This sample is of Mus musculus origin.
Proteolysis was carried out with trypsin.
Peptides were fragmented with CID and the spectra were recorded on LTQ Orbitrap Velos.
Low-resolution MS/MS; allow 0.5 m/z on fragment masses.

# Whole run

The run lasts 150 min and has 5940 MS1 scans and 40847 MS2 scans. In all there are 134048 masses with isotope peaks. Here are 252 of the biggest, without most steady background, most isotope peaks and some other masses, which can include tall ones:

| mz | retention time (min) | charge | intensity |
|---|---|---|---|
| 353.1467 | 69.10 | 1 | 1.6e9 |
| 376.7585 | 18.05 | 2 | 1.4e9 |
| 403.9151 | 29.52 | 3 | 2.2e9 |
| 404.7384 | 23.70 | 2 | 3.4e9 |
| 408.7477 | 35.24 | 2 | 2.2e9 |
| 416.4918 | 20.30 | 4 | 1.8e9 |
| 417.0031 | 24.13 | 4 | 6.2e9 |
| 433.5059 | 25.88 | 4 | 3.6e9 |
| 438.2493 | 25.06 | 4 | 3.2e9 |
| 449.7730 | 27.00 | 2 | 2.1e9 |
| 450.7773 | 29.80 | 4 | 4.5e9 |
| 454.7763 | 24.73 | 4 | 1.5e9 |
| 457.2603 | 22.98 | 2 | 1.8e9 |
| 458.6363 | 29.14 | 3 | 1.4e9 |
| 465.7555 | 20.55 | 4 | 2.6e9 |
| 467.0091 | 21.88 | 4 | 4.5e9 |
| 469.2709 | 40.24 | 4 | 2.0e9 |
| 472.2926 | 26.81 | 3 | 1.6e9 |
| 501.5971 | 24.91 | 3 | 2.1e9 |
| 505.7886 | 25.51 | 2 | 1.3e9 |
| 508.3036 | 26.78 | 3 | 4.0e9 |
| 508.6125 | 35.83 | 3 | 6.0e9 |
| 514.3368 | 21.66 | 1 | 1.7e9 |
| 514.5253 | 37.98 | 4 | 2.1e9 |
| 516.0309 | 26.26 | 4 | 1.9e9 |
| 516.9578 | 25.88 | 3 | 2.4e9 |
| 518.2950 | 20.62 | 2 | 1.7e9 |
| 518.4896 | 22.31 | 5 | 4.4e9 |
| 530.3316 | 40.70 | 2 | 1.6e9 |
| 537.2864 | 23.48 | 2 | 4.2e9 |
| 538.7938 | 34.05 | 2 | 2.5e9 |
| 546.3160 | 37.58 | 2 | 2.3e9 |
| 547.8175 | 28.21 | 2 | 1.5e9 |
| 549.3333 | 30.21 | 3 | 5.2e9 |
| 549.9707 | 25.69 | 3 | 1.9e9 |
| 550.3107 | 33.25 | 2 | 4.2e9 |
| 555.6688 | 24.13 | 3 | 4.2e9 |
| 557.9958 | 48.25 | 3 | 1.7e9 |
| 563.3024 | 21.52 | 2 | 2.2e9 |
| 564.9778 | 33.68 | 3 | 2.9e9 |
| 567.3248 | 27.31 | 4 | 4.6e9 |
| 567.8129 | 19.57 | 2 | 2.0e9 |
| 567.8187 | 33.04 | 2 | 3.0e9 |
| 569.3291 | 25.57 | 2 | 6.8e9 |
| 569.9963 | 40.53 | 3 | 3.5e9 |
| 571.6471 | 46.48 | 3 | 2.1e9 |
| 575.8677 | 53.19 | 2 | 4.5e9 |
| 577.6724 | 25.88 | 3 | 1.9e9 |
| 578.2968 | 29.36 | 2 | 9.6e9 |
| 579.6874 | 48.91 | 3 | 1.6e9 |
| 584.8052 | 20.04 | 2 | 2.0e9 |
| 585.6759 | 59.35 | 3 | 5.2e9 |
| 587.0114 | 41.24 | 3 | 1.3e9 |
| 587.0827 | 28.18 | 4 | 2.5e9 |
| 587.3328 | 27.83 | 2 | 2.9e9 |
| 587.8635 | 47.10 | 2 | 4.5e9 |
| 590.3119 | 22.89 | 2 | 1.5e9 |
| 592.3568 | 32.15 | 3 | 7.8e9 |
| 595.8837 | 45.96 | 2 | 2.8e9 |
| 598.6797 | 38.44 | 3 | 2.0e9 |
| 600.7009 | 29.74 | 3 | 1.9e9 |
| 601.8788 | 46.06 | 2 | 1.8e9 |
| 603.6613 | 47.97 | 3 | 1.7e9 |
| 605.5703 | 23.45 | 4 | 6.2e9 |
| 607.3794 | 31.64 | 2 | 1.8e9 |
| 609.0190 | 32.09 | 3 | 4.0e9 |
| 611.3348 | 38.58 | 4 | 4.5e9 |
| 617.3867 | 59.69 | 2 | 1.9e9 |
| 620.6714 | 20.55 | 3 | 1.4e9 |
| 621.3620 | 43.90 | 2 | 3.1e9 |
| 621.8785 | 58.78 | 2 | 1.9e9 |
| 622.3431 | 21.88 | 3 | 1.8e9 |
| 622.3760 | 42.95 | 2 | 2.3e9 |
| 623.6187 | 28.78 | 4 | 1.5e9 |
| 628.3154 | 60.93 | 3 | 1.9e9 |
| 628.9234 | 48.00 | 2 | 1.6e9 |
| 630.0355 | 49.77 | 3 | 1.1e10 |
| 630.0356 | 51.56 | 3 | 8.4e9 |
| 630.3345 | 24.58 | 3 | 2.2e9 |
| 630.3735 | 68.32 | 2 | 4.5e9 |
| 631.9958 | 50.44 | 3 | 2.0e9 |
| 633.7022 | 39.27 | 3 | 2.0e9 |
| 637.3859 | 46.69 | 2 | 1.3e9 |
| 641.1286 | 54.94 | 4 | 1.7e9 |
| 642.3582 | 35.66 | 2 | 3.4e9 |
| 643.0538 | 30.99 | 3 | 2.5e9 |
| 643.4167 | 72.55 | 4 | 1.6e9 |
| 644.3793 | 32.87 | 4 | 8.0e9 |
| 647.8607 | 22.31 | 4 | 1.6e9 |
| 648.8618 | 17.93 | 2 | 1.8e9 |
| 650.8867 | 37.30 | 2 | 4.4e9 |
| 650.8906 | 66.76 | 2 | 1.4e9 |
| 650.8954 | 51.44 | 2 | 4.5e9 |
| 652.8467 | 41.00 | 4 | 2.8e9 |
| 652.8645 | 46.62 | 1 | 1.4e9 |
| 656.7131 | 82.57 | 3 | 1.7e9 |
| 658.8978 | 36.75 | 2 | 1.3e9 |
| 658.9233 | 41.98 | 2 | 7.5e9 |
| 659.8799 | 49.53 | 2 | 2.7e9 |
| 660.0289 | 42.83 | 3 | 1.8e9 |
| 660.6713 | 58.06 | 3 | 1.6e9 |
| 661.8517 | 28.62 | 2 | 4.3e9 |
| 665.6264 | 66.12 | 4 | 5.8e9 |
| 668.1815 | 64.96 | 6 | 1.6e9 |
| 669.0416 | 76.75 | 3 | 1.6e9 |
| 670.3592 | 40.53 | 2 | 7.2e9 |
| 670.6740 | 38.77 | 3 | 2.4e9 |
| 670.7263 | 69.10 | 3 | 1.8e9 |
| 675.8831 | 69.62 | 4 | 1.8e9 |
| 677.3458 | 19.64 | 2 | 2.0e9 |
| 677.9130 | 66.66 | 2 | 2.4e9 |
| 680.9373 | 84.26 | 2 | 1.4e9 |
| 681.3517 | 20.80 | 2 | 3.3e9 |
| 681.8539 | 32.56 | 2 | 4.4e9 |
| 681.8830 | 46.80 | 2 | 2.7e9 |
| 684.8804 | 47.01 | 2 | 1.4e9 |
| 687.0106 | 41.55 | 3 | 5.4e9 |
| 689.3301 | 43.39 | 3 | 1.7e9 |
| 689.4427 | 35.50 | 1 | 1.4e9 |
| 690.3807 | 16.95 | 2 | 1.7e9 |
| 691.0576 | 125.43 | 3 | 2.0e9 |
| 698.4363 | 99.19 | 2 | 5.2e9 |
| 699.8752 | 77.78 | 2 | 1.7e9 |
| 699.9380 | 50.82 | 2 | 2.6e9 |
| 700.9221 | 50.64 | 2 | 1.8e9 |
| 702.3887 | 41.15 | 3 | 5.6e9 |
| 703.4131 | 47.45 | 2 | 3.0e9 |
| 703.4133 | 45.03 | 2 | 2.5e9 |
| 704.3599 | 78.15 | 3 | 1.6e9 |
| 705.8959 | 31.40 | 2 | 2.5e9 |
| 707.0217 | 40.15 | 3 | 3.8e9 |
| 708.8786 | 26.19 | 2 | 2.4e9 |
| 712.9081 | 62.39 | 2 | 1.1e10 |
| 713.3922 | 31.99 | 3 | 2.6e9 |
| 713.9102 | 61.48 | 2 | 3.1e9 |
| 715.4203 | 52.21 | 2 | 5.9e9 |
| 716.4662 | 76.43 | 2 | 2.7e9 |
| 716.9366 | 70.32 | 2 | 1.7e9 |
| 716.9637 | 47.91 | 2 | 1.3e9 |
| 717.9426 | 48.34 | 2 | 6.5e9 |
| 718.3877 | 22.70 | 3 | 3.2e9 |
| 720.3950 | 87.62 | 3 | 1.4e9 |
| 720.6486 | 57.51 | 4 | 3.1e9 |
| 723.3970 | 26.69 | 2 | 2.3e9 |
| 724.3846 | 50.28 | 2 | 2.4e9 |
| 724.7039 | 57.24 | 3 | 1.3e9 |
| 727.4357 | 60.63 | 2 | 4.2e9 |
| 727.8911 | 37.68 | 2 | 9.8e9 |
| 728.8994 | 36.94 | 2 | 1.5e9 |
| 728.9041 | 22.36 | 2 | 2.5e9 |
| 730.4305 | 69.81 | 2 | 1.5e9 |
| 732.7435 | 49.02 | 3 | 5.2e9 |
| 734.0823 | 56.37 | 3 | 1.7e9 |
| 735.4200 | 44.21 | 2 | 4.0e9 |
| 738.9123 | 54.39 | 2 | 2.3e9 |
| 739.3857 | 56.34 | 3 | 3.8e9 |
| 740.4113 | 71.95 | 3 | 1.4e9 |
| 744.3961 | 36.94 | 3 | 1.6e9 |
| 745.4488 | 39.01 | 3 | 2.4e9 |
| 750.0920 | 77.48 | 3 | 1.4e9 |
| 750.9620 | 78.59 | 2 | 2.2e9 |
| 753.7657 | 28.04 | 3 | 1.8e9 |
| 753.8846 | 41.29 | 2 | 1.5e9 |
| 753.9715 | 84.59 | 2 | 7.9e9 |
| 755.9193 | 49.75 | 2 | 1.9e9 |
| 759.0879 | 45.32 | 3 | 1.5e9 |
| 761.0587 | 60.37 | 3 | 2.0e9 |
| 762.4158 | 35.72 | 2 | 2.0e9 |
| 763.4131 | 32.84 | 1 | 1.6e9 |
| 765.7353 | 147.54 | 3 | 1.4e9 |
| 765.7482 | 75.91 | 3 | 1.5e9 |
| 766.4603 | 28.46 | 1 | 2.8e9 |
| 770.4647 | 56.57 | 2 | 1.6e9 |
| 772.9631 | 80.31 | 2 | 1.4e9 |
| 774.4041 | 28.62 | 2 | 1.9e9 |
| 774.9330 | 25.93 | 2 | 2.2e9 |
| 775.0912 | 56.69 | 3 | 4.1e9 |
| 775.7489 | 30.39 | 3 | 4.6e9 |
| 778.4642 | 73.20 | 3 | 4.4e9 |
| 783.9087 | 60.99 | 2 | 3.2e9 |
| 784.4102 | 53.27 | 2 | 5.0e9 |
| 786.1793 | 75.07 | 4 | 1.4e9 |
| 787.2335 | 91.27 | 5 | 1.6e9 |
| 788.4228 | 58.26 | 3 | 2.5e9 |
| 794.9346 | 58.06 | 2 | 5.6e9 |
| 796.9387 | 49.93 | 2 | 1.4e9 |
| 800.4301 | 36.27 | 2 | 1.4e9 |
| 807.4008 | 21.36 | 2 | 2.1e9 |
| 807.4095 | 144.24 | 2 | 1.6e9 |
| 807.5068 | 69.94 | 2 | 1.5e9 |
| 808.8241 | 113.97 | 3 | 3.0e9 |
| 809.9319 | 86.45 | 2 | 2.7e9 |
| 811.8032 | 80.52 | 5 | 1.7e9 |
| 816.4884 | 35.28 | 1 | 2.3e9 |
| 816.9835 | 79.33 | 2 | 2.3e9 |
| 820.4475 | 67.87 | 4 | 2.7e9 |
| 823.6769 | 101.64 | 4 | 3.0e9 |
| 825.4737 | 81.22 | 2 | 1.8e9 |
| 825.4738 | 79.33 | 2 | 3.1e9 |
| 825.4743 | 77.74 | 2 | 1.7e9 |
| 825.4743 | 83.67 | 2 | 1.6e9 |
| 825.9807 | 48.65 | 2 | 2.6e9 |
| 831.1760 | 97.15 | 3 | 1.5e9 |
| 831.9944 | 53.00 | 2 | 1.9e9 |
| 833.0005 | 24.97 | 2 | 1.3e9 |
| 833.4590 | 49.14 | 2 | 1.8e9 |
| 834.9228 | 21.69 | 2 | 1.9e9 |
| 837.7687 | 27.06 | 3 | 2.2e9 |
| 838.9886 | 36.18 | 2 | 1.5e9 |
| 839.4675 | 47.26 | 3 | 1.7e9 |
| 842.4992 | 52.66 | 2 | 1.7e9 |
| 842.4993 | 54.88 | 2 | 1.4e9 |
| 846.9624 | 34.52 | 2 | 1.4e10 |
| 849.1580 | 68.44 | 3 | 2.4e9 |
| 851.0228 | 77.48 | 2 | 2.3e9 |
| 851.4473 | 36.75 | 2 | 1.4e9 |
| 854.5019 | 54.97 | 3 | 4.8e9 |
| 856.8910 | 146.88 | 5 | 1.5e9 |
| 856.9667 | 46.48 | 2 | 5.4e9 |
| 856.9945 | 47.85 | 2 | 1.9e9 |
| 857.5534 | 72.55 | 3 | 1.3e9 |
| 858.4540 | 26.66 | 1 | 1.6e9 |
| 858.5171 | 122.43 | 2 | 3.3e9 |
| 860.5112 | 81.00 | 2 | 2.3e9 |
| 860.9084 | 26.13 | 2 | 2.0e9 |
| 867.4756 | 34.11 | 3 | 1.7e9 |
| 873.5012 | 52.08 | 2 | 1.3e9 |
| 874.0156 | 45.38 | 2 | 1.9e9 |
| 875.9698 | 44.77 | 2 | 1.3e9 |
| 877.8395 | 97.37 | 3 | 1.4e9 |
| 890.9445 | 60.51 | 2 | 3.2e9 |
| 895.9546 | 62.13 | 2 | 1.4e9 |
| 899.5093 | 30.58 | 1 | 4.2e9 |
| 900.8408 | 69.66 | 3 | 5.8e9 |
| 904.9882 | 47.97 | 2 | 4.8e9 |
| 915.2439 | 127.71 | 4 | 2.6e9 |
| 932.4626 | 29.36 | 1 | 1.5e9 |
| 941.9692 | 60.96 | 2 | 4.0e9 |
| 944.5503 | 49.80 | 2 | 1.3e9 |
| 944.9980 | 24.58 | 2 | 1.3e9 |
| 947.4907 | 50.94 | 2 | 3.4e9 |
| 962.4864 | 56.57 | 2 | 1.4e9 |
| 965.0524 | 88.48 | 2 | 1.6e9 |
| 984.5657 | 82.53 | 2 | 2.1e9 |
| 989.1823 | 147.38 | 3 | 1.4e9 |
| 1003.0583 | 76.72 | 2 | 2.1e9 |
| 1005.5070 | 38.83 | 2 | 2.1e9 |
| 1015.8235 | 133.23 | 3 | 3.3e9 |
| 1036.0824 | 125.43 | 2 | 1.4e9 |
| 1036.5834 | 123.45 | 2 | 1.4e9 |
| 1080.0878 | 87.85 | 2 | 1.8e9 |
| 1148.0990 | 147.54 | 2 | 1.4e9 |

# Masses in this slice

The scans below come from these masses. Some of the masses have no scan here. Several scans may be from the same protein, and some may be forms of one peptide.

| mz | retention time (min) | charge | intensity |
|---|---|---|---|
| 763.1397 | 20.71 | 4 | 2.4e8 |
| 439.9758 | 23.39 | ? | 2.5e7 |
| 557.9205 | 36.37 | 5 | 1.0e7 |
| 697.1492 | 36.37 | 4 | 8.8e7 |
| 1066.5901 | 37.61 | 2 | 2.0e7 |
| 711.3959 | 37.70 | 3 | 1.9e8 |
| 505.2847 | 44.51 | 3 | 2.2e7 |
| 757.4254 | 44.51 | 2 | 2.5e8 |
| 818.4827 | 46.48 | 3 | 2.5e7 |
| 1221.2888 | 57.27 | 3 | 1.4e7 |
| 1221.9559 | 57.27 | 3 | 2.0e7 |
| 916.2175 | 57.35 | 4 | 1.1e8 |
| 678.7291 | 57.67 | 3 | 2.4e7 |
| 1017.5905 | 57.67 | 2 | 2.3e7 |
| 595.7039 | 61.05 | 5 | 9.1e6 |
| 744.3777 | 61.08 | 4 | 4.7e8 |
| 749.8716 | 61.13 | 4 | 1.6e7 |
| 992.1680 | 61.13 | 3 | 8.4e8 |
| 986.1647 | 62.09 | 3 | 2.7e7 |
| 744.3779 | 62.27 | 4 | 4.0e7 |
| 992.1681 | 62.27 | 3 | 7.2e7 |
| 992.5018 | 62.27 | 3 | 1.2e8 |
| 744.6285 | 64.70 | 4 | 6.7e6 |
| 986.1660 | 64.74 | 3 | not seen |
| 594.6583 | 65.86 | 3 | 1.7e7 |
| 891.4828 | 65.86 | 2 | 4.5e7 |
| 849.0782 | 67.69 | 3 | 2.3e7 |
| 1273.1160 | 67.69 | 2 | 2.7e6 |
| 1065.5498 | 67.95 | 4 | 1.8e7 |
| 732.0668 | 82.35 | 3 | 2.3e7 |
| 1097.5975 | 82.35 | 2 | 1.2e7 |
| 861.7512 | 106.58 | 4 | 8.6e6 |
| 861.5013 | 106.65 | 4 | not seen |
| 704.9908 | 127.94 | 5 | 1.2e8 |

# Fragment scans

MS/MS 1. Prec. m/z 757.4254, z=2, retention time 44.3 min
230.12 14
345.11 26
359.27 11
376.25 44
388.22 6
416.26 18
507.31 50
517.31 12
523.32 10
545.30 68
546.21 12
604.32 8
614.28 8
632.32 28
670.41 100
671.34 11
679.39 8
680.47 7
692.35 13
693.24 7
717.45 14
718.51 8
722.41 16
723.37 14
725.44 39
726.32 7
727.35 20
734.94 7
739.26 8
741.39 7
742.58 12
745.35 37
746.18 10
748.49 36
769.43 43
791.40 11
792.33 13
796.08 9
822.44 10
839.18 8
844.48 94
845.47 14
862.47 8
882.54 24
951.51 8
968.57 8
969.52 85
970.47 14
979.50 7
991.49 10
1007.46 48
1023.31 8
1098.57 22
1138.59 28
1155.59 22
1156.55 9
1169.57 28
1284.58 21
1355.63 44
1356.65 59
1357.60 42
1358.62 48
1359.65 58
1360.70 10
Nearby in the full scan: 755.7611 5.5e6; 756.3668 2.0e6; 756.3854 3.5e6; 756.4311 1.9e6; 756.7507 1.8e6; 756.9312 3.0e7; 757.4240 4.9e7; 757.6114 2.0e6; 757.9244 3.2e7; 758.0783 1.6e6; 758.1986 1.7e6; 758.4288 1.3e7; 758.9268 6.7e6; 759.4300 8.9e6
Candidates, best first:
* [TMT6plex]-DAESLVYMK[TMT6plex] [secure]
From: Protein arginine methyltransferase NDUFAF7, mitochondrial (Ndufaf7, Q9CWG8)
Marked peaks:
y1	376.25
y2	507.31
y3	670.41
y4	769.43
y5	882.54
y6	969.52
y7	1098.57
y8	1169.57
b1	345.11
b2	416.26
b3	545.30
b4	632.32
b5	745.35
b6	844.48
b7	1007.46
b8	1138.59
y1-NH3	359.27
y6-H2O	951.51
b4-H2O	614.28
b5-H2O	727.35
a2	388.22
a3	517.31
a4	604.32
a7	979.50
precursor-H2O^2	748.49
b3 M+1	546.21
y3 M+1	671.34
b5 M+1	746.18
b6 M+1	845.47
y6 M+1	970.47

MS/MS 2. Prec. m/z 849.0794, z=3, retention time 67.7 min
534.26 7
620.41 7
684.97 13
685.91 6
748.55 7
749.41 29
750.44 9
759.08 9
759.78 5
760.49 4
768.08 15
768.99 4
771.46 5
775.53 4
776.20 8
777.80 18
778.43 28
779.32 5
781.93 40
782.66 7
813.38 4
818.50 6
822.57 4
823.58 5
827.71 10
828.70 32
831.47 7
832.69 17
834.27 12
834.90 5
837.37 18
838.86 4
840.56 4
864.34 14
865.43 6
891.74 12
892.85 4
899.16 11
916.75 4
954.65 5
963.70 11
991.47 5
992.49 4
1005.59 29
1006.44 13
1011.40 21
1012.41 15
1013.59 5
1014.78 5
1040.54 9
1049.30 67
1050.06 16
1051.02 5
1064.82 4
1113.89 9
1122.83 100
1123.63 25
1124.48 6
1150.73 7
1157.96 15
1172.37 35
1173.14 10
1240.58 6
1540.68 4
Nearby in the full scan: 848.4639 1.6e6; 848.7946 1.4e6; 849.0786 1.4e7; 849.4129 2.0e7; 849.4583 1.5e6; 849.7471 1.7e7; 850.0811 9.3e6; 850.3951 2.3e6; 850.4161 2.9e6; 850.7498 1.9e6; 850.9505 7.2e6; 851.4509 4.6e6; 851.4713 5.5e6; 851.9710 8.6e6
Candidates, best first:
* TTVFSC[Nethylmaleimide]NLGEK[TMT6plex]FDETTADGR [secure]
From: Fatty acid-binding protein 5 (Fabp5, Q05816)
Marked peaks:
y6	620.41
y8	864.34
y9	1011.40
y10^2	684.97
y12^2	777.80
y13^2	834.27
y14^2	891.74
y16^2	1049.30
y17^2	1122.83
y18^2	1172.37
y18^3	781.93
b8	991.47
b11^2	768.08
b13^2	899.16
b14^2	963.70
b16^2	1064.82
b18^2	1157.96
b11-H2O^2	759.08
b12-H2O^2	832.69
y7 or y11^2	749.41
y8 M+1	865.43
y9 M+1	1012.41

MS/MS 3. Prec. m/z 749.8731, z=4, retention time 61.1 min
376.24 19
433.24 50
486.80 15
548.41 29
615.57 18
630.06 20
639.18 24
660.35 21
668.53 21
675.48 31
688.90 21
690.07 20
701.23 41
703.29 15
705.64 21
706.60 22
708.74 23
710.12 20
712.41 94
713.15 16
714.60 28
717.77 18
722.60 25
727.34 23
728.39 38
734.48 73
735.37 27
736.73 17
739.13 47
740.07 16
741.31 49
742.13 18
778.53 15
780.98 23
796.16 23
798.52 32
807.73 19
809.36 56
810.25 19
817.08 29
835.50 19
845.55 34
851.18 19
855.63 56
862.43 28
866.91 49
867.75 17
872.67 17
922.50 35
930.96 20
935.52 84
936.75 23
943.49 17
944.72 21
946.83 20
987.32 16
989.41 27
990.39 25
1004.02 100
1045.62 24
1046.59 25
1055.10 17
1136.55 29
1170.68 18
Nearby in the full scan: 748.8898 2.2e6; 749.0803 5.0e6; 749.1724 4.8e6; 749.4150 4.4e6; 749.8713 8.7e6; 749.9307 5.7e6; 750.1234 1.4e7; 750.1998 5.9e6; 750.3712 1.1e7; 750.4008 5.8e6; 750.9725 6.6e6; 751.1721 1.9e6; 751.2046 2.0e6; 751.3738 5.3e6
Candidates, best first: no peptide assigned

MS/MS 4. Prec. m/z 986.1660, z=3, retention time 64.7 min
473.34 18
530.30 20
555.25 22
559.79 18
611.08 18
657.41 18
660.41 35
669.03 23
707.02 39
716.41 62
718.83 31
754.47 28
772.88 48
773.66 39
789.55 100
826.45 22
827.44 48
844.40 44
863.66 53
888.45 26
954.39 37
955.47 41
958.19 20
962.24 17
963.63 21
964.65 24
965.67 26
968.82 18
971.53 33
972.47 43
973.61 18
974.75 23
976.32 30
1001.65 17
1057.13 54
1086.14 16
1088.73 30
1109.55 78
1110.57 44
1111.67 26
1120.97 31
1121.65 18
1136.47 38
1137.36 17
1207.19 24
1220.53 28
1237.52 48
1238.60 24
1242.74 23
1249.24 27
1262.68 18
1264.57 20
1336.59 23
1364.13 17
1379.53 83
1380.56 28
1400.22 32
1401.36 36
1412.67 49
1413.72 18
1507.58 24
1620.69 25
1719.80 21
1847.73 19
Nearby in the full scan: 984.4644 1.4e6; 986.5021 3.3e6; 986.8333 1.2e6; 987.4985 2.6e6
Candidates, best first:
* [TMT6plex]-TETVC[Nethylmaleimide]TFQDGALVQHQQWD[Dehydrated]GK[TMT6plex] [probable]
From: Fatty acid-binding protein 5 (Fabp5, Q05816)
Marked peaks:
y3	530.30
y4	716.41
y5	844.40
y6	972.47
y7	1109.55
y7^2	555.25
y8	1237.52
y9	1336.59
y9^2	669.03
y12^2	789.55
y19^2	1249.24
b4	660.41
b5	888.45
b7	1136.47
b8	1264.57
b9	1379.53
b10^2	718.83
b11	1507.58
b11^2	754.47
b12	1620.69
b13	1719.80
b14	1847.73
b16^2	1057.13
b17^2	1120.97
b19^2	1262.68
y5-H2O	826.45
y6-NH3	955.47
y8-NH3	1220.53
y6 M+1	973.61
y7 M+1	1110.57
b7 M+1	1137.36
y8 M+1	1238.60
b9 M+1	1380.56

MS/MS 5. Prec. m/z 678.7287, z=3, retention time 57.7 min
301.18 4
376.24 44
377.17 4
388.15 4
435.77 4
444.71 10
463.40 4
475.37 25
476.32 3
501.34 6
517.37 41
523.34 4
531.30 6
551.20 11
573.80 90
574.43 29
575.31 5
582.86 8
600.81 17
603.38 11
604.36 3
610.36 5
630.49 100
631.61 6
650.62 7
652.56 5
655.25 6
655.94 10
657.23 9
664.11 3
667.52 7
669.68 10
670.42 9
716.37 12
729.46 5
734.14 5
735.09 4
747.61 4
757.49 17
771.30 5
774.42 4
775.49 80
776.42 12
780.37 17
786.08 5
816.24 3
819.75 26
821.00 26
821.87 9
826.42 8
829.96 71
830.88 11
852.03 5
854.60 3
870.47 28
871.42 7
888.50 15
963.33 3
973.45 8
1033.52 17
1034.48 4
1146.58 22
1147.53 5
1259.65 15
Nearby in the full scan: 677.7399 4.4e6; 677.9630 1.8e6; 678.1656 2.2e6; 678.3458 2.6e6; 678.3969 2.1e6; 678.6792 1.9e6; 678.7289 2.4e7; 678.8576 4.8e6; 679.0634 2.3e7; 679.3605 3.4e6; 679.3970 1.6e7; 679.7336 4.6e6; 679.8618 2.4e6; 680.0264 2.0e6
Candidates, best first:
* [TMT6plex]-QIENGVYLIN[Deamidated]GQVK[TMT6plex] [probable]
From: Protein odr-4 homolog (Odr4, Q4PJX1)
Marked peaks:
y1	376.24
y2	475.37
y3	603.38
y5	775.49
y6	888.50
y6^2	444.71
y7^2	501.34
y8^2	582.86
b6	870.47
b7	1033.52
b7^2	517.37
b8	1146.58
b8^2	573.80
b9	1259.65
b9^2	630.49
b11^2	716.37
b12^2	780.37
b13^2	829.96
y5-H2O	757.49
b13-H2O^2	821.00
y1 M+1	377.17
y2 M+1	476.32
y3 M+1	604.36
y5 M+1	776.42
b6 M+1	871.42
b7 M+1	1034.48
b8 M+1	1147.53

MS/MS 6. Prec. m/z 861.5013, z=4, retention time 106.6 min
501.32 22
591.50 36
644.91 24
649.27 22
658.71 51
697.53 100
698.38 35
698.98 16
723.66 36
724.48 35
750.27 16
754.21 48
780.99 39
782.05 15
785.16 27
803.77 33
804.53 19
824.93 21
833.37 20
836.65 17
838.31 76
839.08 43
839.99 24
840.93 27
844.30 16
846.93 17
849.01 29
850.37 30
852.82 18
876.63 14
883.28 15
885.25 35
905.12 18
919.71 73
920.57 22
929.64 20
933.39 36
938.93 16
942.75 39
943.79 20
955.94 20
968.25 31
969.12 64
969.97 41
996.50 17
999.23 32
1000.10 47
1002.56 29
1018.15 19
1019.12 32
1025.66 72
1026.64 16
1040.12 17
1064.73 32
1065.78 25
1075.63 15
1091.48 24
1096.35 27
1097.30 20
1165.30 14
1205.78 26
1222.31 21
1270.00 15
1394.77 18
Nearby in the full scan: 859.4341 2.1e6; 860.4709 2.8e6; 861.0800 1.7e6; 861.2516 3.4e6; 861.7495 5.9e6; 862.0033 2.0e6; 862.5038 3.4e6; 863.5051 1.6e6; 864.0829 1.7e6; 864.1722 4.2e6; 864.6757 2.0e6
Candidates, best first:
* [TMT6plex]-LK[TMT6plex]GEDNTVMIDYVLPDFSTIK[TMT6plex]K[TMT6plex] [secure]
From: Actin-related protein 6 (Actr6, Q9D864)
Marked peaks:
y6^2	591.50
y8^2	697.53
y9^2	754.21
y11^2	885.25
y12^2	942.75
y13^2	999.23
y14^2	1064.73
b5^2	501.32
b8^2	658.71
b11^2	838.31
b12^2	919.71
b13^2	969.12
b14^2	1025.66
y4-H2O	929.64

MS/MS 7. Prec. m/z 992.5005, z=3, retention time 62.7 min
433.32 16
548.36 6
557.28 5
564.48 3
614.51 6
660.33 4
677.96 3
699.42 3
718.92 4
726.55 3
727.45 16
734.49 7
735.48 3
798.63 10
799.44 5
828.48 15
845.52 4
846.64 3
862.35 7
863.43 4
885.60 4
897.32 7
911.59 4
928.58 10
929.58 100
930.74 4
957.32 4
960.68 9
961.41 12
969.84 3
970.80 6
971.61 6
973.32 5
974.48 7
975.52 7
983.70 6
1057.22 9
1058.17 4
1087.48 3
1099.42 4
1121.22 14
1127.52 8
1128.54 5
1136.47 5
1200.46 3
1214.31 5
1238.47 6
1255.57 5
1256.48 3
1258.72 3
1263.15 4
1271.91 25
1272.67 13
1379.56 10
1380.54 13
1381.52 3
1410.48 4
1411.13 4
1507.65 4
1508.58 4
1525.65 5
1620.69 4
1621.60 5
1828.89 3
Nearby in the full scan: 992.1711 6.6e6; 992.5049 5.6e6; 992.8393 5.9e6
Candidates, best first:
* [TMT6plex]-TETVC[Nethylmaleimide]TFQDGALVQHQQWDGK[TMT6plex] picked at isotope +1 [probable]
From: Fatty acid-binding protein 5 (Fabp5, Q05816)
Marked peaks:
y2	433.32
y3	548.36
y5	862.35
y7	1127.52
y7^2	564.48
y8	1255.57
y9^2	677.96
y12^2	798.63
b4	660.33
b7	1136.47
b9	1379.56
b10^2	718.92
b11	1507.65
b12	1620.69
b16^2	1057.22
b17^2	1121.22
b18^2	1214.31
b19^2	1271.91
y8-NH3	1238.47
a6	961.41
y5 M+1	863.43
y7 M+1	1128.54
y8 M+1	1256.48
b11 M+1	1508.58

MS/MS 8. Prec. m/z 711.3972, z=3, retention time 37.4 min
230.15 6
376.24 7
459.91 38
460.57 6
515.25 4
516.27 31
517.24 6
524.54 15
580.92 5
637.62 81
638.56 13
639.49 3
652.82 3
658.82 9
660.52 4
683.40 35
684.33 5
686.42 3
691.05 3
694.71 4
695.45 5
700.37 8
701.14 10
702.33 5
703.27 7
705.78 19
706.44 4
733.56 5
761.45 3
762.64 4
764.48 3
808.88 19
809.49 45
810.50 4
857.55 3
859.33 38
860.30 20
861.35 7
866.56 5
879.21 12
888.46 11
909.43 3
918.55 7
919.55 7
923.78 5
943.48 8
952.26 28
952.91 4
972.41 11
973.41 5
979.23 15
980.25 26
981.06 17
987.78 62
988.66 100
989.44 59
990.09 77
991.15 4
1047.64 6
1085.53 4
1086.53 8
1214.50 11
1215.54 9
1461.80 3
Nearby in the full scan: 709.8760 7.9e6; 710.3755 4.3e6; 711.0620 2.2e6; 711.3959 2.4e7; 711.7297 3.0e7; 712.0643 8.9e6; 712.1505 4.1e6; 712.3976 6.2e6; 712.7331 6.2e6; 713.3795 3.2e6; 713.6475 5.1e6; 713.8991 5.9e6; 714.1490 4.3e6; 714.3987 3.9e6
Candidates, best first:
* [TMT6plex]-GNDC[Nethylmaleimide]DLLEGQK[TMT6plex]K[TMT6plex] [secure]
From: Protein odr-4 homolog (Odr4, Q4PJX1)
Marked peaks:
y1	376.24
y2	733.56
y4	918.55
y4^2	459.91
y5	1047.64
y5^2	524.54
y6^2	580.92
y7^2	637.62
y9^2	808.88
y10^2	866.56
y11^2	923.78
b3	516.27
b5	859.33
b6	972.41
b7	1085.53
b8	1214.50
b10^2	700.37
b11^2	879.21
y10-H2O^2	857.55
precursor-H2O^3	705.78
b3 M+1	517.24
b5 M+1	860.30
b6 M+1	973.41
b8 M+1	1215.54

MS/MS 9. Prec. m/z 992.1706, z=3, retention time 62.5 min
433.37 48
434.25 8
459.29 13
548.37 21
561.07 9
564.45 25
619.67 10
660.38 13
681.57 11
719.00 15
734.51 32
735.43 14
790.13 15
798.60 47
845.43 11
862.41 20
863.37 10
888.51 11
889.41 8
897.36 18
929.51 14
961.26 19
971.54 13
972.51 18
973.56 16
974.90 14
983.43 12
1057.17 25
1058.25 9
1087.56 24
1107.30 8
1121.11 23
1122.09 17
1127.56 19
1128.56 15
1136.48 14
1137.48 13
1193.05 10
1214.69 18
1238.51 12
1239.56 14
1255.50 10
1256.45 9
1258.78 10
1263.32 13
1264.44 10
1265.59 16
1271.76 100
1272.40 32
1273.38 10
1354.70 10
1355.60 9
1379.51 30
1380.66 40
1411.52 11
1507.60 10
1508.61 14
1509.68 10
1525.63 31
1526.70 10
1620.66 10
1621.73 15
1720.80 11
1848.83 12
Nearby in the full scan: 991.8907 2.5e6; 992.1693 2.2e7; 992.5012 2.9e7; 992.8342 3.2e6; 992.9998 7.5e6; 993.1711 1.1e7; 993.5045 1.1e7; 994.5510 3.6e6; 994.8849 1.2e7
Compared with scan 4, this peptide measures about 18.01 Da heavier. Recurring here: scan 4's b5, b7, b9, b10^2, b11, b12, b16^2 and b17^2. Shifted by that mass, divided by the ion's charge: scan 4's b19^2 to 1271.76, y3 to 548.37, y5 to 862.41, y7 to 1127.56, y7^2 to 564.45.
Candidates, best first:
* [TMT6plex]-TETVC[Nethylmaleimide]TFQDGALVQHQQWDGK[TMT6plex] [secure]
From: Fatty acid-binding protein 5 (Fabp5, Q05816)
Marked peaks:
y2	433.37
y3	548.37
y5	862.41
y7	1127.56
y7^2	564.45
y8	1255.50
y9	1354.70
y12^2	798.60
b4	660.38
b5	888.51
b7	1136.48
b9	1379.51
b10^2	719.00
b11	1507.60
b12	1620.66
b16^2	1057.17
b17^2	1121.11
b19^2	1271.76
y5-NH3	845.43
b6-H2O	971.54
y4 or y10^2	734.51
y2 M+1	434.25
y5 M+1	863.37
y7 M+1	1128.56
b7 M+1	1137.48
y8 M+1	1256.45
y9 M+1	1355.60

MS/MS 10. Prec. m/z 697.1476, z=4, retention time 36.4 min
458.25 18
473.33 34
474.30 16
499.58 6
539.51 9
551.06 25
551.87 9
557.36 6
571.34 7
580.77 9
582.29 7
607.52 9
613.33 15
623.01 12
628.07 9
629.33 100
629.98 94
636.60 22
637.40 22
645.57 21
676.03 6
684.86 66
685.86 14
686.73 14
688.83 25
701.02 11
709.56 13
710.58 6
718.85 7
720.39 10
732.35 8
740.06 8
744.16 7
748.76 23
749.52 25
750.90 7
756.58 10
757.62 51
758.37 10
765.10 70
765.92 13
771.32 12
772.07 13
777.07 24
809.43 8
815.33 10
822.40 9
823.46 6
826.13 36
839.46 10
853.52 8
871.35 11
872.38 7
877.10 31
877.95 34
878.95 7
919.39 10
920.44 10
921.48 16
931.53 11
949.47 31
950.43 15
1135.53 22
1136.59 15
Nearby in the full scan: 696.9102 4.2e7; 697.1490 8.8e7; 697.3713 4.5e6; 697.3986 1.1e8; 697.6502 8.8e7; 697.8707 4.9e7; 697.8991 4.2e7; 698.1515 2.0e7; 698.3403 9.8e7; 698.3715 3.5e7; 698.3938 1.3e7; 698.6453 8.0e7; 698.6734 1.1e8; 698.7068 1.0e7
Candidates, best first:
* [TMT6plex]-LDVYTQWHQQPQTTK[TMT6plex]PK[TMT6plex] [secure]
From: Palladin (Palld, Q9ET54)
Marked peaks:
y2	473.33
y7^2	629.33
y9^2	757.62
y10^2	826.13
y16^3	815.33
b2	458.25
b3	557.36
b4	720.39
b6	949.47
b7	1135.53
b9^2	701.02
b10^2	765.10
y4 or b6-H2O	931.53
b6 M+1	950.43
b7 M+1	1136.59

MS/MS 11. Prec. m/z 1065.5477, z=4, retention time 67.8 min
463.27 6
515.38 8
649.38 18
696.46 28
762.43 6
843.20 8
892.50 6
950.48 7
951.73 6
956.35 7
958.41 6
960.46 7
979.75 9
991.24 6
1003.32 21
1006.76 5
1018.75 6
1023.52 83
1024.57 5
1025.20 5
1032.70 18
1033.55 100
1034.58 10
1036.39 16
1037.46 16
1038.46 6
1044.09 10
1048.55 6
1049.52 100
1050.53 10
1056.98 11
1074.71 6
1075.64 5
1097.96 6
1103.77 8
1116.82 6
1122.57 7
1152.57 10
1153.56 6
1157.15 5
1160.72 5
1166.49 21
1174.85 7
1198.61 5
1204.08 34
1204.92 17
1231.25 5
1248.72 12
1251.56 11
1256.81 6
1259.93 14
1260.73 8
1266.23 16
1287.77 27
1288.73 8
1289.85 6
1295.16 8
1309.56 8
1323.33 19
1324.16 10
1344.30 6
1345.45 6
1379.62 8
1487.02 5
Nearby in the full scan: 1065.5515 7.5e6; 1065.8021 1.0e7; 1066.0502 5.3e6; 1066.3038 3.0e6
Candidates, best first:
* [TMT6plex]-LGDAAATENN[Deamidated]TGPEAVGPSRPLPEAPHGAVDSGMLWSK[TMT6plex] [uncertain]
* [TMT6plex]-LGDAAATEN[Deamidated]NTGPEAVGPSRPLPEAPHGAVDSGMLWSK[TMT6plex] [outside chance]
* [TMT6plex]-LGDAAATENNTGPEAVGPSRPLPEAPHGAVDSGMLWSK[TMT6plex] picked at isotope +1 [outside chance]
From: SH3 and PX domain-containing protein 2B (Sh3pxd2b, A2AAY5)
Marked peaks (top candidate):
y2	463.27
y3	649.38
y4	762.43
y6	950.48
y7	1037.46
y8	1152.57
y9	1251.56
y11	1379.62
y21^2	1231.25
y22^2	1259.93
y23^2	1309.56
b3	515.38
b8	958.41
b35^3	1204.08
y7 M+1	1038.46
y8 M+1	1153.56

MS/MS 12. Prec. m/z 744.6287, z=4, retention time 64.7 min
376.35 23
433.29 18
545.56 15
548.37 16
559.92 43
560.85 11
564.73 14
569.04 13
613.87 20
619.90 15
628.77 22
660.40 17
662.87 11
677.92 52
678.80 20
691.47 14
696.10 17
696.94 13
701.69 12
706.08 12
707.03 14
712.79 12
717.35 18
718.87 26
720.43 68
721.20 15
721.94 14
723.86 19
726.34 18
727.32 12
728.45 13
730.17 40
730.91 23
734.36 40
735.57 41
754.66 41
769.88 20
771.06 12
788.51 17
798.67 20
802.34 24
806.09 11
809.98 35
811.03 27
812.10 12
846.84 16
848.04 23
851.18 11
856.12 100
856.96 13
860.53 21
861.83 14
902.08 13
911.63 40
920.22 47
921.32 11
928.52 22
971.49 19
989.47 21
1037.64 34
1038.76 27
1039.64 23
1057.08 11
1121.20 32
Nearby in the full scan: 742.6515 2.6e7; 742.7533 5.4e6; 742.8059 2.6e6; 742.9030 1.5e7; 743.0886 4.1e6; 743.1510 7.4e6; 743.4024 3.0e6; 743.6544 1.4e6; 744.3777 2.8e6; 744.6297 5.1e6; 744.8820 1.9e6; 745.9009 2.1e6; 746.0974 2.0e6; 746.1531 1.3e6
Candidates, best first:
* [TMT6plex]-TETVC[Nethylmaleimide]TFQDGALVQHQQWDGK[TMT6plex] picked at isotope +1 [secure]
From: Fatty acid-binding protein 5 (Fabp5, Q05816)
Marked peaks:
y1	376.35
y2	433.29
y3	548.37
y4	734.36
y9^2	677.92
y11^2	769.88
y12^2	798.67
y13^2	856.12
y14^2	920.22
b4	660.40
b6	989.47
b10^2	718.87
b11^2	754.66
b13^2	860.53
b16^2	1057.08
b17^2	1121.20
y4-NH3	717.35
b6-H2O	971.49

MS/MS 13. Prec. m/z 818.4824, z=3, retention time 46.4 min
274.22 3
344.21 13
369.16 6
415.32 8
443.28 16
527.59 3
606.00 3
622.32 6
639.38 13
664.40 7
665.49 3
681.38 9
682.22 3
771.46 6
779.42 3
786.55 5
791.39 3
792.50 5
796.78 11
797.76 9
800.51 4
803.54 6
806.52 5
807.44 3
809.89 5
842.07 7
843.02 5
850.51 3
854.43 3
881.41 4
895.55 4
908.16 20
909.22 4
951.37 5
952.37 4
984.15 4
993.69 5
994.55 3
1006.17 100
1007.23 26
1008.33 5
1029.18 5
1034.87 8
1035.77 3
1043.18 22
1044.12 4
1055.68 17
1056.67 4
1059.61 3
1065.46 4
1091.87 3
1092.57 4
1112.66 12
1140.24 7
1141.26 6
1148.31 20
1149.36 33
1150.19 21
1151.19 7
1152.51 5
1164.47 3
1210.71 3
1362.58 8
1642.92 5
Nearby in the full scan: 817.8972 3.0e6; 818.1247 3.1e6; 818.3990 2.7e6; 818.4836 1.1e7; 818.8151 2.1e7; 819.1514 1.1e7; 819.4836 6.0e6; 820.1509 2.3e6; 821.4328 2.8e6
Candidates, best first:
* [TMT6plex]-NVPVPVQEATLQQRPVVPPR [secure]
From: SH3 and PX domain-containing protein 2B (Sh3pxd2b, A2AAY5)
Marked peaks:
y3	369.16
y6	664.40
y12^2	681.38
y14^2	809.89
y16^2	908.16
y18^2	1006.17
y19^2	1055.68
b1	344.21
b2	443.28
b4	639.38
b8	1092.57
b14^2	895.55
b16^2	993.69
b17^2	1043.18
b18^2	1091.87
b19^2	1140.24
y7-NH3	803.54
y9-NH3	1059.61
y15-H2O^2	850.51
b4-NH3	622.32
a2	415.32
y6 M+1	665.49

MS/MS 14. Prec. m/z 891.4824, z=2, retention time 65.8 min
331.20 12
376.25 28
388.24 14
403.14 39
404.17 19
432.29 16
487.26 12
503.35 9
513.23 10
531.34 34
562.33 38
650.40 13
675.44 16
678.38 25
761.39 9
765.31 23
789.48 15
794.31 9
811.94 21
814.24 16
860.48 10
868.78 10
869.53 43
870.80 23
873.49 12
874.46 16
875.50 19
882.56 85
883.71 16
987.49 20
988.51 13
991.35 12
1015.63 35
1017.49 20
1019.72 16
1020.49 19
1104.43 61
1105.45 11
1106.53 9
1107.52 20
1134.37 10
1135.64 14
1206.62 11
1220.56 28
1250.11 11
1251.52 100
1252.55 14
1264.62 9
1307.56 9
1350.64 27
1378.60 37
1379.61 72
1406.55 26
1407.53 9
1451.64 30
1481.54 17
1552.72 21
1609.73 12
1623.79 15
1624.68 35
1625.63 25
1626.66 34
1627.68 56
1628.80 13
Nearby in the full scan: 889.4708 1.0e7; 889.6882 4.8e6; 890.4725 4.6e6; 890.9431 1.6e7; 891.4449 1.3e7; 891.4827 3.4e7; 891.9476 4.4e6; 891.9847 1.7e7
Candidates, best first:
* [TMT6plex]-TTVFSC[Nethylmaleimide]NLGEK[TMT6plex] [secure]
From: Fatty acid-binding protein 5 (Fabp5, Q05816)
Marked peaks:
y1	376.25
y3	562.33
y4	675.44
y5	789.48
y6	1017.49
y7	1104.43
y8	1251.52
y9	1350.64
y10	1451.64
b1	331.20
b2	432.29
b3	531.34
b4	678.38
b5	765.31
b7	1107.52
b8	1220.56
b10	1406.55
y2-H2O	487.26
b3-H2O	513.23
a3	503.35
a4	650.40
precursor-H2O^2	882.56
y7 M+1	1105.45
y8 M+1	1252.55
b10 M+1	1407.53

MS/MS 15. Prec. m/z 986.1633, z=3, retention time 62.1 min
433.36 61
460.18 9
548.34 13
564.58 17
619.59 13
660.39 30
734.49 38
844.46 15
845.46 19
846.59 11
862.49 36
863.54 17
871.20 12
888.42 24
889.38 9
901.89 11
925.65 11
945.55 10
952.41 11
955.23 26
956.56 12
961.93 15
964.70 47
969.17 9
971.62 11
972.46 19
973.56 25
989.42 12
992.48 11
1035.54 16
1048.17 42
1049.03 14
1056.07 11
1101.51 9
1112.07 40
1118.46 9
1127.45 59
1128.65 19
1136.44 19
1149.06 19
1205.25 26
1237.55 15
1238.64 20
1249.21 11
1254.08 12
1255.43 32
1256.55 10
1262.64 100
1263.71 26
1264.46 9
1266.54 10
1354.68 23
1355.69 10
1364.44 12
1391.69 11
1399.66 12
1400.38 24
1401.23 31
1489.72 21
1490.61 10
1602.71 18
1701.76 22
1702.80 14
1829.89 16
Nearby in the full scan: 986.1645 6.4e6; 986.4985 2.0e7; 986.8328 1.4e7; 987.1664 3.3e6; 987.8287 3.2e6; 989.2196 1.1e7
The same precursor as scan 4, but 3 min earlier. A modification may sit on another residue here, which would move the fragments between the two sites. The peaks in common include scan 4's b4, b5, b7, b19^2 and y19^2.
Candidates, best first:
* [TMT6plex]-TETVC[Nethylmaleimide]TFQD[Dehydrated]GALVQHQQWDGK[TMT6plex] [probable]
From: Fatty acid-binding protein 5 (Fabp5, Q05816)
Marked peaks:
y2	433.36
y3	548.34
y5	862.49
y7	1127.45
y8	1255.43
y9	1354.68
y17^2	1149.06
y19^2	1249.21
b2	460.18
b4	660.39
b5	888.42
b6	989.42
b7	1136.44
b11	1489.72
b12	1602.71
b13	1701.76
b14	1829.89
b16^2	1048.17
b17^2	1112.07
b18^2	1205.25
b19^2	1262.64
y5-H2O	844.46
y5-NH3	845.46
y6-NH3	973.56
y8-H2O	1237.55
y8-NH3	1238.64
b7-H2O	1118.46
y4 or y10^2	734.49
y6-H2O or b6-NH3	972.46
y5-NH3 M+1	846.59
y5 M+1	863.54
b5 M+1	889.38
y8 M+1	1256.55
y9 M+1	1355.69
b11 M+1	1490.61
b13 M+1	1702.80

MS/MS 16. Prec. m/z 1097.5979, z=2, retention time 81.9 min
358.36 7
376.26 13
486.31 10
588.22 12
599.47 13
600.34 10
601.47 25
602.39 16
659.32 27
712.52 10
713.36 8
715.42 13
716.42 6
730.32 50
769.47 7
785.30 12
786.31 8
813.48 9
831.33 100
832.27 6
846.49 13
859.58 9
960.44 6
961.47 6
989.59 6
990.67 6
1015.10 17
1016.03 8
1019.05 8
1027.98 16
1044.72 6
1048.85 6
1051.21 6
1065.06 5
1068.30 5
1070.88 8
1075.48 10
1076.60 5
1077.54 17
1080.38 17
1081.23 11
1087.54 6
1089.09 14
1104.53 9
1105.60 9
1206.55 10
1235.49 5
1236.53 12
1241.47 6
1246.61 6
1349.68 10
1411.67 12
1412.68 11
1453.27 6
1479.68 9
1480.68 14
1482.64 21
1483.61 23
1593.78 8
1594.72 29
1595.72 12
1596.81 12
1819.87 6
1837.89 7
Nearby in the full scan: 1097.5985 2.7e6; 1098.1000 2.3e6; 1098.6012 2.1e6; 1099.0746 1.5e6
Candidates, best first:
* [TMT6plex]-QQLLGGYDMLMNPQK[TMT6plex] [secure]
From: Protein arginine methyltransferase NDUFAF7, mitochondrial (Ndufaf7, Q9CWG8)
Marked peaks:
y1	376.26
y3	601.47
y4	715.42
y5	846.49
y11	1482.64
b2	486.31
b3	599.47
b4	712.52
b5	769.47
b7	989.59
b8	1104.53
b9	1235.49
b11	1479.68
b12	1593.78
y14-NH3	1819.87
b8-NH3	1087.54
a7	961.47
y4 M+1	716.42
y11 M+1	1483.61

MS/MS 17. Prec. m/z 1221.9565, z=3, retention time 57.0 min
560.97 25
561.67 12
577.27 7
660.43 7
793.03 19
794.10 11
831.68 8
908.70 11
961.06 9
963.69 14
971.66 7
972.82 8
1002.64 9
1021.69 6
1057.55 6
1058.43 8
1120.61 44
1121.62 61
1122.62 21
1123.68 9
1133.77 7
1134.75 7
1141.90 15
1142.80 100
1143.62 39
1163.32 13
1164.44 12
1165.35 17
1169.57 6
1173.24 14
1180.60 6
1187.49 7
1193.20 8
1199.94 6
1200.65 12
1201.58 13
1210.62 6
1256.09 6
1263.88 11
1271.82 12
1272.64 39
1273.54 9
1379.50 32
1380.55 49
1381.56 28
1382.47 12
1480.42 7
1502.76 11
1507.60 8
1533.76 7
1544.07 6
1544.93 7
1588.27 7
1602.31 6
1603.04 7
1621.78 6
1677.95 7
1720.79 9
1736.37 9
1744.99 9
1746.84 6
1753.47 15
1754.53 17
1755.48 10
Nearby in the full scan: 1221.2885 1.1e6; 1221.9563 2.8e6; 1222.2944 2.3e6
Candidates, best first:
* [TMT6plex]-TETVC[Nethylmaleimide]TFQ[Deamidated]DGALVQHQQWDGK[TMT6plex]ESTITR picked at isotope +1 [uncertain]
* [TMT6plex]-TETVC[Nethylmaleimide]TFQDGALVQHQ[Deamidated]QWDGK[TMT6plex]ESTITR picked at isotope +1 [outside chance]
* [TMT6plex]-TETVC[Nethylmaleimide]TFQDGALVQ[Deamidated]HQQWDGK[TMT6plex]ESTITR picked at isotope +1 [outside chance]
* [TMT6plex]-TETVC[Nethylmaleimide]TFQDGALVQHQQWDGK[TMT6plex]ESTITR picked at isotope +2 [outside chance]
A deamidated peptide is hard to tell from a heavier isotope of the unmodified one.
From: Fatty acid-binding protein 5 (Fabp5, Q05816), if the peptide is right
Marked peaks (top candidate):
y5	577.27
y8	1120.61
y12	1677.95
y15^2	1021.69
y18^2	1141.90
y19^2	1199.94
y25^2	1602.31
b4	660.43
b9	1380.55
b12	1621.78
b13	1720.79
b16^2	1057.55
b17^2	1121.62
b19^2	1271.82
b26^2	1744.99
y20^2 or b19-NH3^2	1263.88
y22-H2O^2 or y22-NH3^2	1379.50
b9 M+1	1381.56

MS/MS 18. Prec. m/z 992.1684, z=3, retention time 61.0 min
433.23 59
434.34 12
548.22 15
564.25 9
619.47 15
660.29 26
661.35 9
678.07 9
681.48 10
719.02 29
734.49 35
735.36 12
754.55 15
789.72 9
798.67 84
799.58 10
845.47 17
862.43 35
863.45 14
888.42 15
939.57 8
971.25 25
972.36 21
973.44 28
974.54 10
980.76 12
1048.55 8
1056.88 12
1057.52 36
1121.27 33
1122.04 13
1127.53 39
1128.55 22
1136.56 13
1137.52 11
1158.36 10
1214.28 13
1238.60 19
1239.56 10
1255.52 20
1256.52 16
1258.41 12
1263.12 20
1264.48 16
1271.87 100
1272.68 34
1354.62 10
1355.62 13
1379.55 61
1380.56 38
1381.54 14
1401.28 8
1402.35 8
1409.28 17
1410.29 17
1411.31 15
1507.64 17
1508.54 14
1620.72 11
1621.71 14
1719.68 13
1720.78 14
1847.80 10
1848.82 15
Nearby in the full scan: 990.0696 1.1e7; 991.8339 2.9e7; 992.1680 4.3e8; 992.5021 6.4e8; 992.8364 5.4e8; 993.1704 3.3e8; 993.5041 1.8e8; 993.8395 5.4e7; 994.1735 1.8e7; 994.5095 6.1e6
The same precursor as scan 9, but 2 min earlier. Recurring here: that scan's y2, y3, y5, y7, y7^2, y8, y9 and y12^2.
Candidates, best first:
* [TMT6plex]-TETVC[Nethylmaleimide]TFQDGALVQHQQWDGK[TMT6plex] [secure]
From: Fatty acid-binding protein 5 (Fabp5, Q05816)
Marked peaks:
y2	433.23
y3	548.22
y5	862.43
y7	1127.53
y7^2	564.25
y8	1255.52
y9	1354.62
y9^2	678.07
y12^2	798.67
y17^2	1158.36
y19^2	1258.41
b4	660.29
b5	888.42
b7	1136.56
b8	1264.48
b9	1379.55
b10^2	719.02
b11	1507.64
b11^2	754.55
b12	1620.72
b13	1719.68
b14	1847.80
b16^2	1056.88
b17^2	1121.27
b18^2	1214.28
b19^2	1271.87
y5-NH3	845.47
y6-NH3	973.44
y8-NH3	1238.60
y10^2 or y4	734.49
y2 M+1	434.34
b4 M+1	661.35
y5 M+1	863.45
y6-NH3 M+1	974.54
y7 M+1	1128.55
b7 M+1	1137.52
y8-NH3 M+1	1239.56
y8 M+1	1256.52
b9 M+1	1380.56
b11 M+1	1508.54
b13 M+1	1720.78

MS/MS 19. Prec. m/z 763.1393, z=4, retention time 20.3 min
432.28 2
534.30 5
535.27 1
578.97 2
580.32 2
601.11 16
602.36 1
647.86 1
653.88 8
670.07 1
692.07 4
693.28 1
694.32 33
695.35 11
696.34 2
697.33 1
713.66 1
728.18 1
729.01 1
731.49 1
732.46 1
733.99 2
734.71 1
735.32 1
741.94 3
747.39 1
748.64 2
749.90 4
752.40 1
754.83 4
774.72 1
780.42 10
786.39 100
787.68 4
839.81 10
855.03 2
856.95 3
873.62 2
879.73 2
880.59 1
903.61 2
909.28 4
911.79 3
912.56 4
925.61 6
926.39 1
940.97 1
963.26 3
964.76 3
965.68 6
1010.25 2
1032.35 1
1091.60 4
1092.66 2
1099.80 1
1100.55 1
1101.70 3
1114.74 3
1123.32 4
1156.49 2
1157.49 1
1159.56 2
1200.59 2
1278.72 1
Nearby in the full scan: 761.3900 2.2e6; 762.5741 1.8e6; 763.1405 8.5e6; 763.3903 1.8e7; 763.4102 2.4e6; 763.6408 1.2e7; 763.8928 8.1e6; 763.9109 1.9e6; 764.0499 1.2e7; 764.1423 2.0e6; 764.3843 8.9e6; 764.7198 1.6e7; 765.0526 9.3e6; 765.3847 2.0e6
Candidates, best first: unknown

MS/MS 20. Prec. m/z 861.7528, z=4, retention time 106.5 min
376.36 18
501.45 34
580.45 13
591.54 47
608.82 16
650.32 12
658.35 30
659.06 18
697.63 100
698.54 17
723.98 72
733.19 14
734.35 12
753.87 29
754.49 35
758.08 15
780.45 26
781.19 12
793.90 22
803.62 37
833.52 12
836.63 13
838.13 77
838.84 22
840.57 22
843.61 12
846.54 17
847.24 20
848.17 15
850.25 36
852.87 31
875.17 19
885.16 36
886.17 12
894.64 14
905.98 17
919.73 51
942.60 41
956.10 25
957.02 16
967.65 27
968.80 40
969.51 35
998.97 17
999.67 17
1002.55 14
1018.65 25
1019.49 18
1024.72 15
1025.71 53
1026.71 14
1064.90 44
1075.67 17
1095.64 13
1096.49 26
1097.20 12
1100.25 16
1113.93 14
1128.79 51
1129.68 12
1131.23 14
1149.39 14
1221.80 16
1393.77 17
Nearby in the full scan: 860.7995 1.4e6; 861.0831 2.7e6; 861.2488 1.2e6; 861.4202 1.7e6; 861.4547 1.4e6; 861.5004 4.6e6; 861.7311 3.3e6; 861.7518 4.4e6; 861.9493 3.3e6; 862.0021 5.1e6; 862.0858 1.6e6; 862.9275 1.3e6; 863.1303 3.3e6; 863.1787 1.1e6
Candidates, best first:
* [TMT6plex]-LK[TMT6plex]GEDNTVMIDYVLPDFSTIK[TMT6plex]K[TMT6plex] picked at isotope +1 [secure]
From: Actin-related protein 6 (Actr6, Q9D864)
Marked peaks:
y1	376.36
y3	846.54
y6^2	591.54
y8	1393.77
y8^2	697.63
y10^2	803.62
y11^2	885.16
y12^2	942.60
y13^2	998.97
y14^2	1064.90
y17^2	1221.80
b5^2	501.45
b7^2	608.82
b8^2	658.35
b9^2	723.98
b10^2	780.45
b11^2	838.13
b12^2	919.73
b13^2	968.80
b14^2	1025.71

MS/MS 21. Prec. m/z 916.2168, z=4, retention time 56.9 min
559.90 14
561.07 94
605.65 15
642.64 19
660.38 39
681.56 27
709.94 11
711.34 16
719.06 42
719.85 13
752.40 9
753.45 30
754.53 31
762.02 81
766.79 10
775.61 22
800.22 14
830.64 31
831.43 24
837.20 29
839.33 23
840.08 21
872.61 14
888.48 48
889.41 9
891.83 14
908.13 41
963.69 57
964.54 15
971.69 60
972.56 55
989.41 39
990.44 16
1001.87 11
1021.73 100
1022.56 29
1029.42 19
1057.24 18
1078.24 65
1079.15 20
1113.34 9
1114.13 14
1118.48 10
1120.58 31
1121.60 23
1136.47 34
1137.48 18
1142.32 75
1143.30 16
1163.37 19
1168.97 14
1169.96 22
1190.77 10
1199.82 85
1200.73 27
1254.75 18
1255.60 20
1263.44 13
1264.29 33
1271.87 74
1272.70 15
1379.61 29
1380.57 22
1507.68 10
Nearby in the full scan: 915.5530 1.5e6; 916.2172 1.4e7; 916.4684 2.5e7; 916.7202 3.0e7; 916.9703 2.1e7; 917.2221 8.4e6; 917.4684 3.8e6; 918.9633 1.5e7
Compared with scan 9, the neutral mass is about 687.35 Da heavier. Shared peaks include that scan's b4, b5, b7, b9, b11, b16^2 and b19^2. Moved by the same mass, divided by the ion's charge: that scan's y2 to 1120.58 (y8 here), y7^2 to 908.13 (y13^2 here), y12^2 to 1142.32 (y18^2 here).
Candidates, best first:
* [TMT6plex]-TETVC[Nethylmaleimide]TFQDGALVQHQQWDGK[TMT6plex]ESTITR [secure]
From: Fatty acid-binding protein 5 (Fabp5, Q05816)
Marked peaks:
y8	1120.58
y10^2	711.34
y11^2	775.61
y13^2	908.13
y14^2	971.69
y15^2	1021.73
y16^2	1078.24
y18^2	1142.32
y18^3	762.02
y19^2	1199.82
y19^3	800.22
y21^3	891.83
b4	660.38
b5	888.48
b6	989.41
b7	1136.47
b9	1379.61
b11	1507.68
b16^2	1057.24
b19^2	1271.87
b22^3	1029.42
b26^3	1163.37
y20-H2O^2	1254.75
b7-H2O	1118.48
b3 or y8^2	561.07
y16^3 or b10^2	719.06
b5 M+1	889.41
b6 M+1	990.44
y8 M+1	1121.60
b7 M+1	1137.48
b9 M+1	1380.57

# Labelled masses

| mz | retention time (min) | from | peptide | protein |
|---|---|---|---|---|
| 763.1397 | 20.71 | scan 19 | not assigned | - |
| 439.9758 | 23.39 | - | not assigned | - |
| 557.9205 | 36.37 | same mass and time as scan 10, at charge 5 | [TMT6plex]-LDVYTQWHQQPQTTK[TMT6plex]PK[TMT6plex] | Palld |
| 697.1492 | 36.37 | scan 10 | [TMT6plex]-LDVYTQWHQQPQTTK[TMT6plex]PK[TMT6plex] | Palld |
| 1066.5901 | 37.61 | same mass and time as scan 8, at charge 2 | [TMT6plex]-GNDC[Nethylmaleimide]DLLEGQK[TMT6plex]K[TMT6plex] | Odr4 |
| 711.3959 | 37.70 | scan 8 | [TMT6plex]-GNDC[Nethylmaleimide]DLLEGQK[TMT6plex]K[TMT6plex] | Odr4 |
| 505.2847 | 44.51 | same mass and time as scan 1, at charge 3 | [TMT6plex]-DAESLVYMK[TMT6plex] | Ndufaf7 |
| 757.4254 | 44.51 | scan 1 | [TMT6plex]-DAESLVYMK[TMT6plex] | Ndufaf7 |
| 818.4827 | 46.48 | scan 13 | [TMT6plex]-NVPVPVQEATLQQRPVVPPR | Sh3pxd2b |
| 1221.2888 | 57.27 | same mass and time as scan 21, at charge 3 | [TMT6plex]-TETVC[Nethylmaleimide]TFQDGALVQHQQWDGK[TMT6plex]ESTITR | Fabp5 |
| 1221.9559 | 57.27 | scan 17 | [TMT6plex]-TETVC[Nethylmaleimide]TFQ[Deamidated]DGALVQHQQWDGK[TMT6plex]ESTITR picked at isotope +1 (only a guess) | Fabp5, if the peptide is right |
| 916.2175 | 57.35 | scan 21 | [TMT6plex]-TETVC[Nethylmaleimide]TFQDGALVQHQQWDGK[TMT6plex]ESTITR | Fabp5 |
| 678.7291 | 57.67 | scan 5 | [TMT6plex]-QIENGVYLIN[Deamidated]GQVK[TMT6plex] | Odr4 |
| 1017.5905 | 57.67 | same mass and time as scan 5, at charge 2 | [TMT6plex]-QIENGVYLIN[Deamidated]GQVK[TMT6plex] | Odr4 |
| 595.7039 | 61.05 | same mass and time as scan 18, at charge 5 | [TMT6plex]-TETVC[Nethylmaleimide]TFQDGALVQHQQWDGK[TMT6plex] | Fabp5 |
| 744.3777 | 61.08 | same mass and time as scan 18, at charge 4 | [TMT6plex]-TETVC[Nethylmaleimide]TFQDGALVQHQQWDGK[TMT6plex] | Fabp5 |
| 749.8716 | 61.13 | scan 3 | not assigned | - |
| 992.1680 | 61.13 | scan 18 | [TMT6plex]-TETVC[Nethylmaleimide]TFQDGALVQHQQWDGK[TMT6plex] | Fabp5 |
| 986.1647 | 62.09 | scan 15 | [TMT6plex]-TETVC[Nethylmaleimide]TFQD[Dehydrated]GALVQHQQWDGK[TMT6plex] | Fabp5 |
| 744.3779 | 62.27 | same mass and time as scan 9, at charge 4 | [TMT6plex]-TETVC[Nethylmaleimide]TFQDGALVQHQQWDGK[TMT6plex] | Fabp5 |
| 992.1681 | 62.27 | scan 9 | [TMT6plex]-TETVC[Nethylmaleimide]TFQDGALVQHQQWDGK[TMT6plex] | Fabp5 |
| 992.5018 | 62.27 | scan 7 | [TMT6plex]-TETVC[Nethylmaleimide]TFQDGALVQHQQWDGK[TMT6plex] picked at isotope +1 | Fabp5 |
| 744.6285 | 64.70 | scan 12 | [TMT6plex]-TETVC[Nethylmaleimide]TFQDGALVQHQQWDGK[TMT6plex] picked at isotope +1 | Fabp5 |
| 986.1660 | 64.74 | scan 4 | [TMT6plex]-TETVC[Nethylmaleimide]TFQDGALVQHQQWD[Dehydrated]GK[TMT6plex] | Fabp5 |
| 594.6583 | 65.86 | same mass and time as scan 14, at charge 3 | [TMT6plex]-TTVFSC[Nethylmaleimide]NLGEK[TMT6plex] | Fabp5 |
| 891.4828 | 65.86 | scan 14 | [TMT6plex]-TTVFSC[Nethylmaleimide]NLGEK[TMT6plex] | Fabp5 |
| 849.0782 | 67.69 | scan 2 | TTVFSC[Nethylmaleimide]NLGEK[TMT6plex]FDETTADGR | Fabp5 |
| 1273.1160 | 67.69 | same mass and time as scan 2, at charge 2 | TTVFSC[Nethylmaleimide]NLGEK[TMT6plex]FDETTADGR | Fabp5 |
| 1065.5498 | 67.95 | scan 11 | [TMT6plex]-LGDAAATENN[Deamidated]TGPEAVGPSRPLPEAPHGAVDSGMLWSK[TMT6plex] (modification uncertain) | Sh3pxd2b |
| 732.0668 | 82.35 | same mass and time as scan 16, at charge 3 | [TMT6plex]-QQLLGGYDMLMNPQK[TMT6plex] | Ndufaf7 |
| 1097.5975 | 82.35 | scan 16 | [TMT6plex]-QQLLGGYDMLMNPQK[TMT6plex] | Ndufaf7 |
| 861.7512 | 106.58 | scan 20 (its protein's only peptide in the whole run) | [TMT6plex]-LK[TMT6plex]GEDNTVMIDYVLPDFSTIK[TMT6plex]K[TMT6plex] picked at isotope +1 | Actr6 (rests on one peptide) |
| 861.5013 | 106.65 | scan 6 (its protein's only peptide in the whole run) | [TMT6plex]-LK[TMT6plex]GEDNTVMIDYVLPDFSTIK[TMT6plex]K[TMT6plex] | Actr6 (rests on one peptide) |
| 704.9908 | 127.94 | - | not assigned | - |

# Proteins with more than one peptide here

- Scans 1 and 16: 2 peptides of Protein arginine methyltransferase NDUFAF7, mitochondrial (Ndufaf7, Q9CWG8). These scans cover residues 174-182 and 378-392 of its 436 residues.
- Scans 2, 4, 7, 9, 12, 14, 15, 18 and 21: 4 peptides of Fatty acid-binding protein 5 (Fabp5, Q05816). These scans cover residues 62-81 and 83-109 of its 135 residues. Scan 17 may belong here too.
- Scans 5 and 8: 2 peptides of Protein odr-4 homolog (Odr4, Q4PJX1). These scans cover residues 214-239 of its 447 residues.
- Scans 11 and 13: 2 peptides of SH3 and PX domain-containing protein 2B (Sh3pxd2b, A2AAY5). These scans cover residues 449-486 and 739-758 of its 908 residues.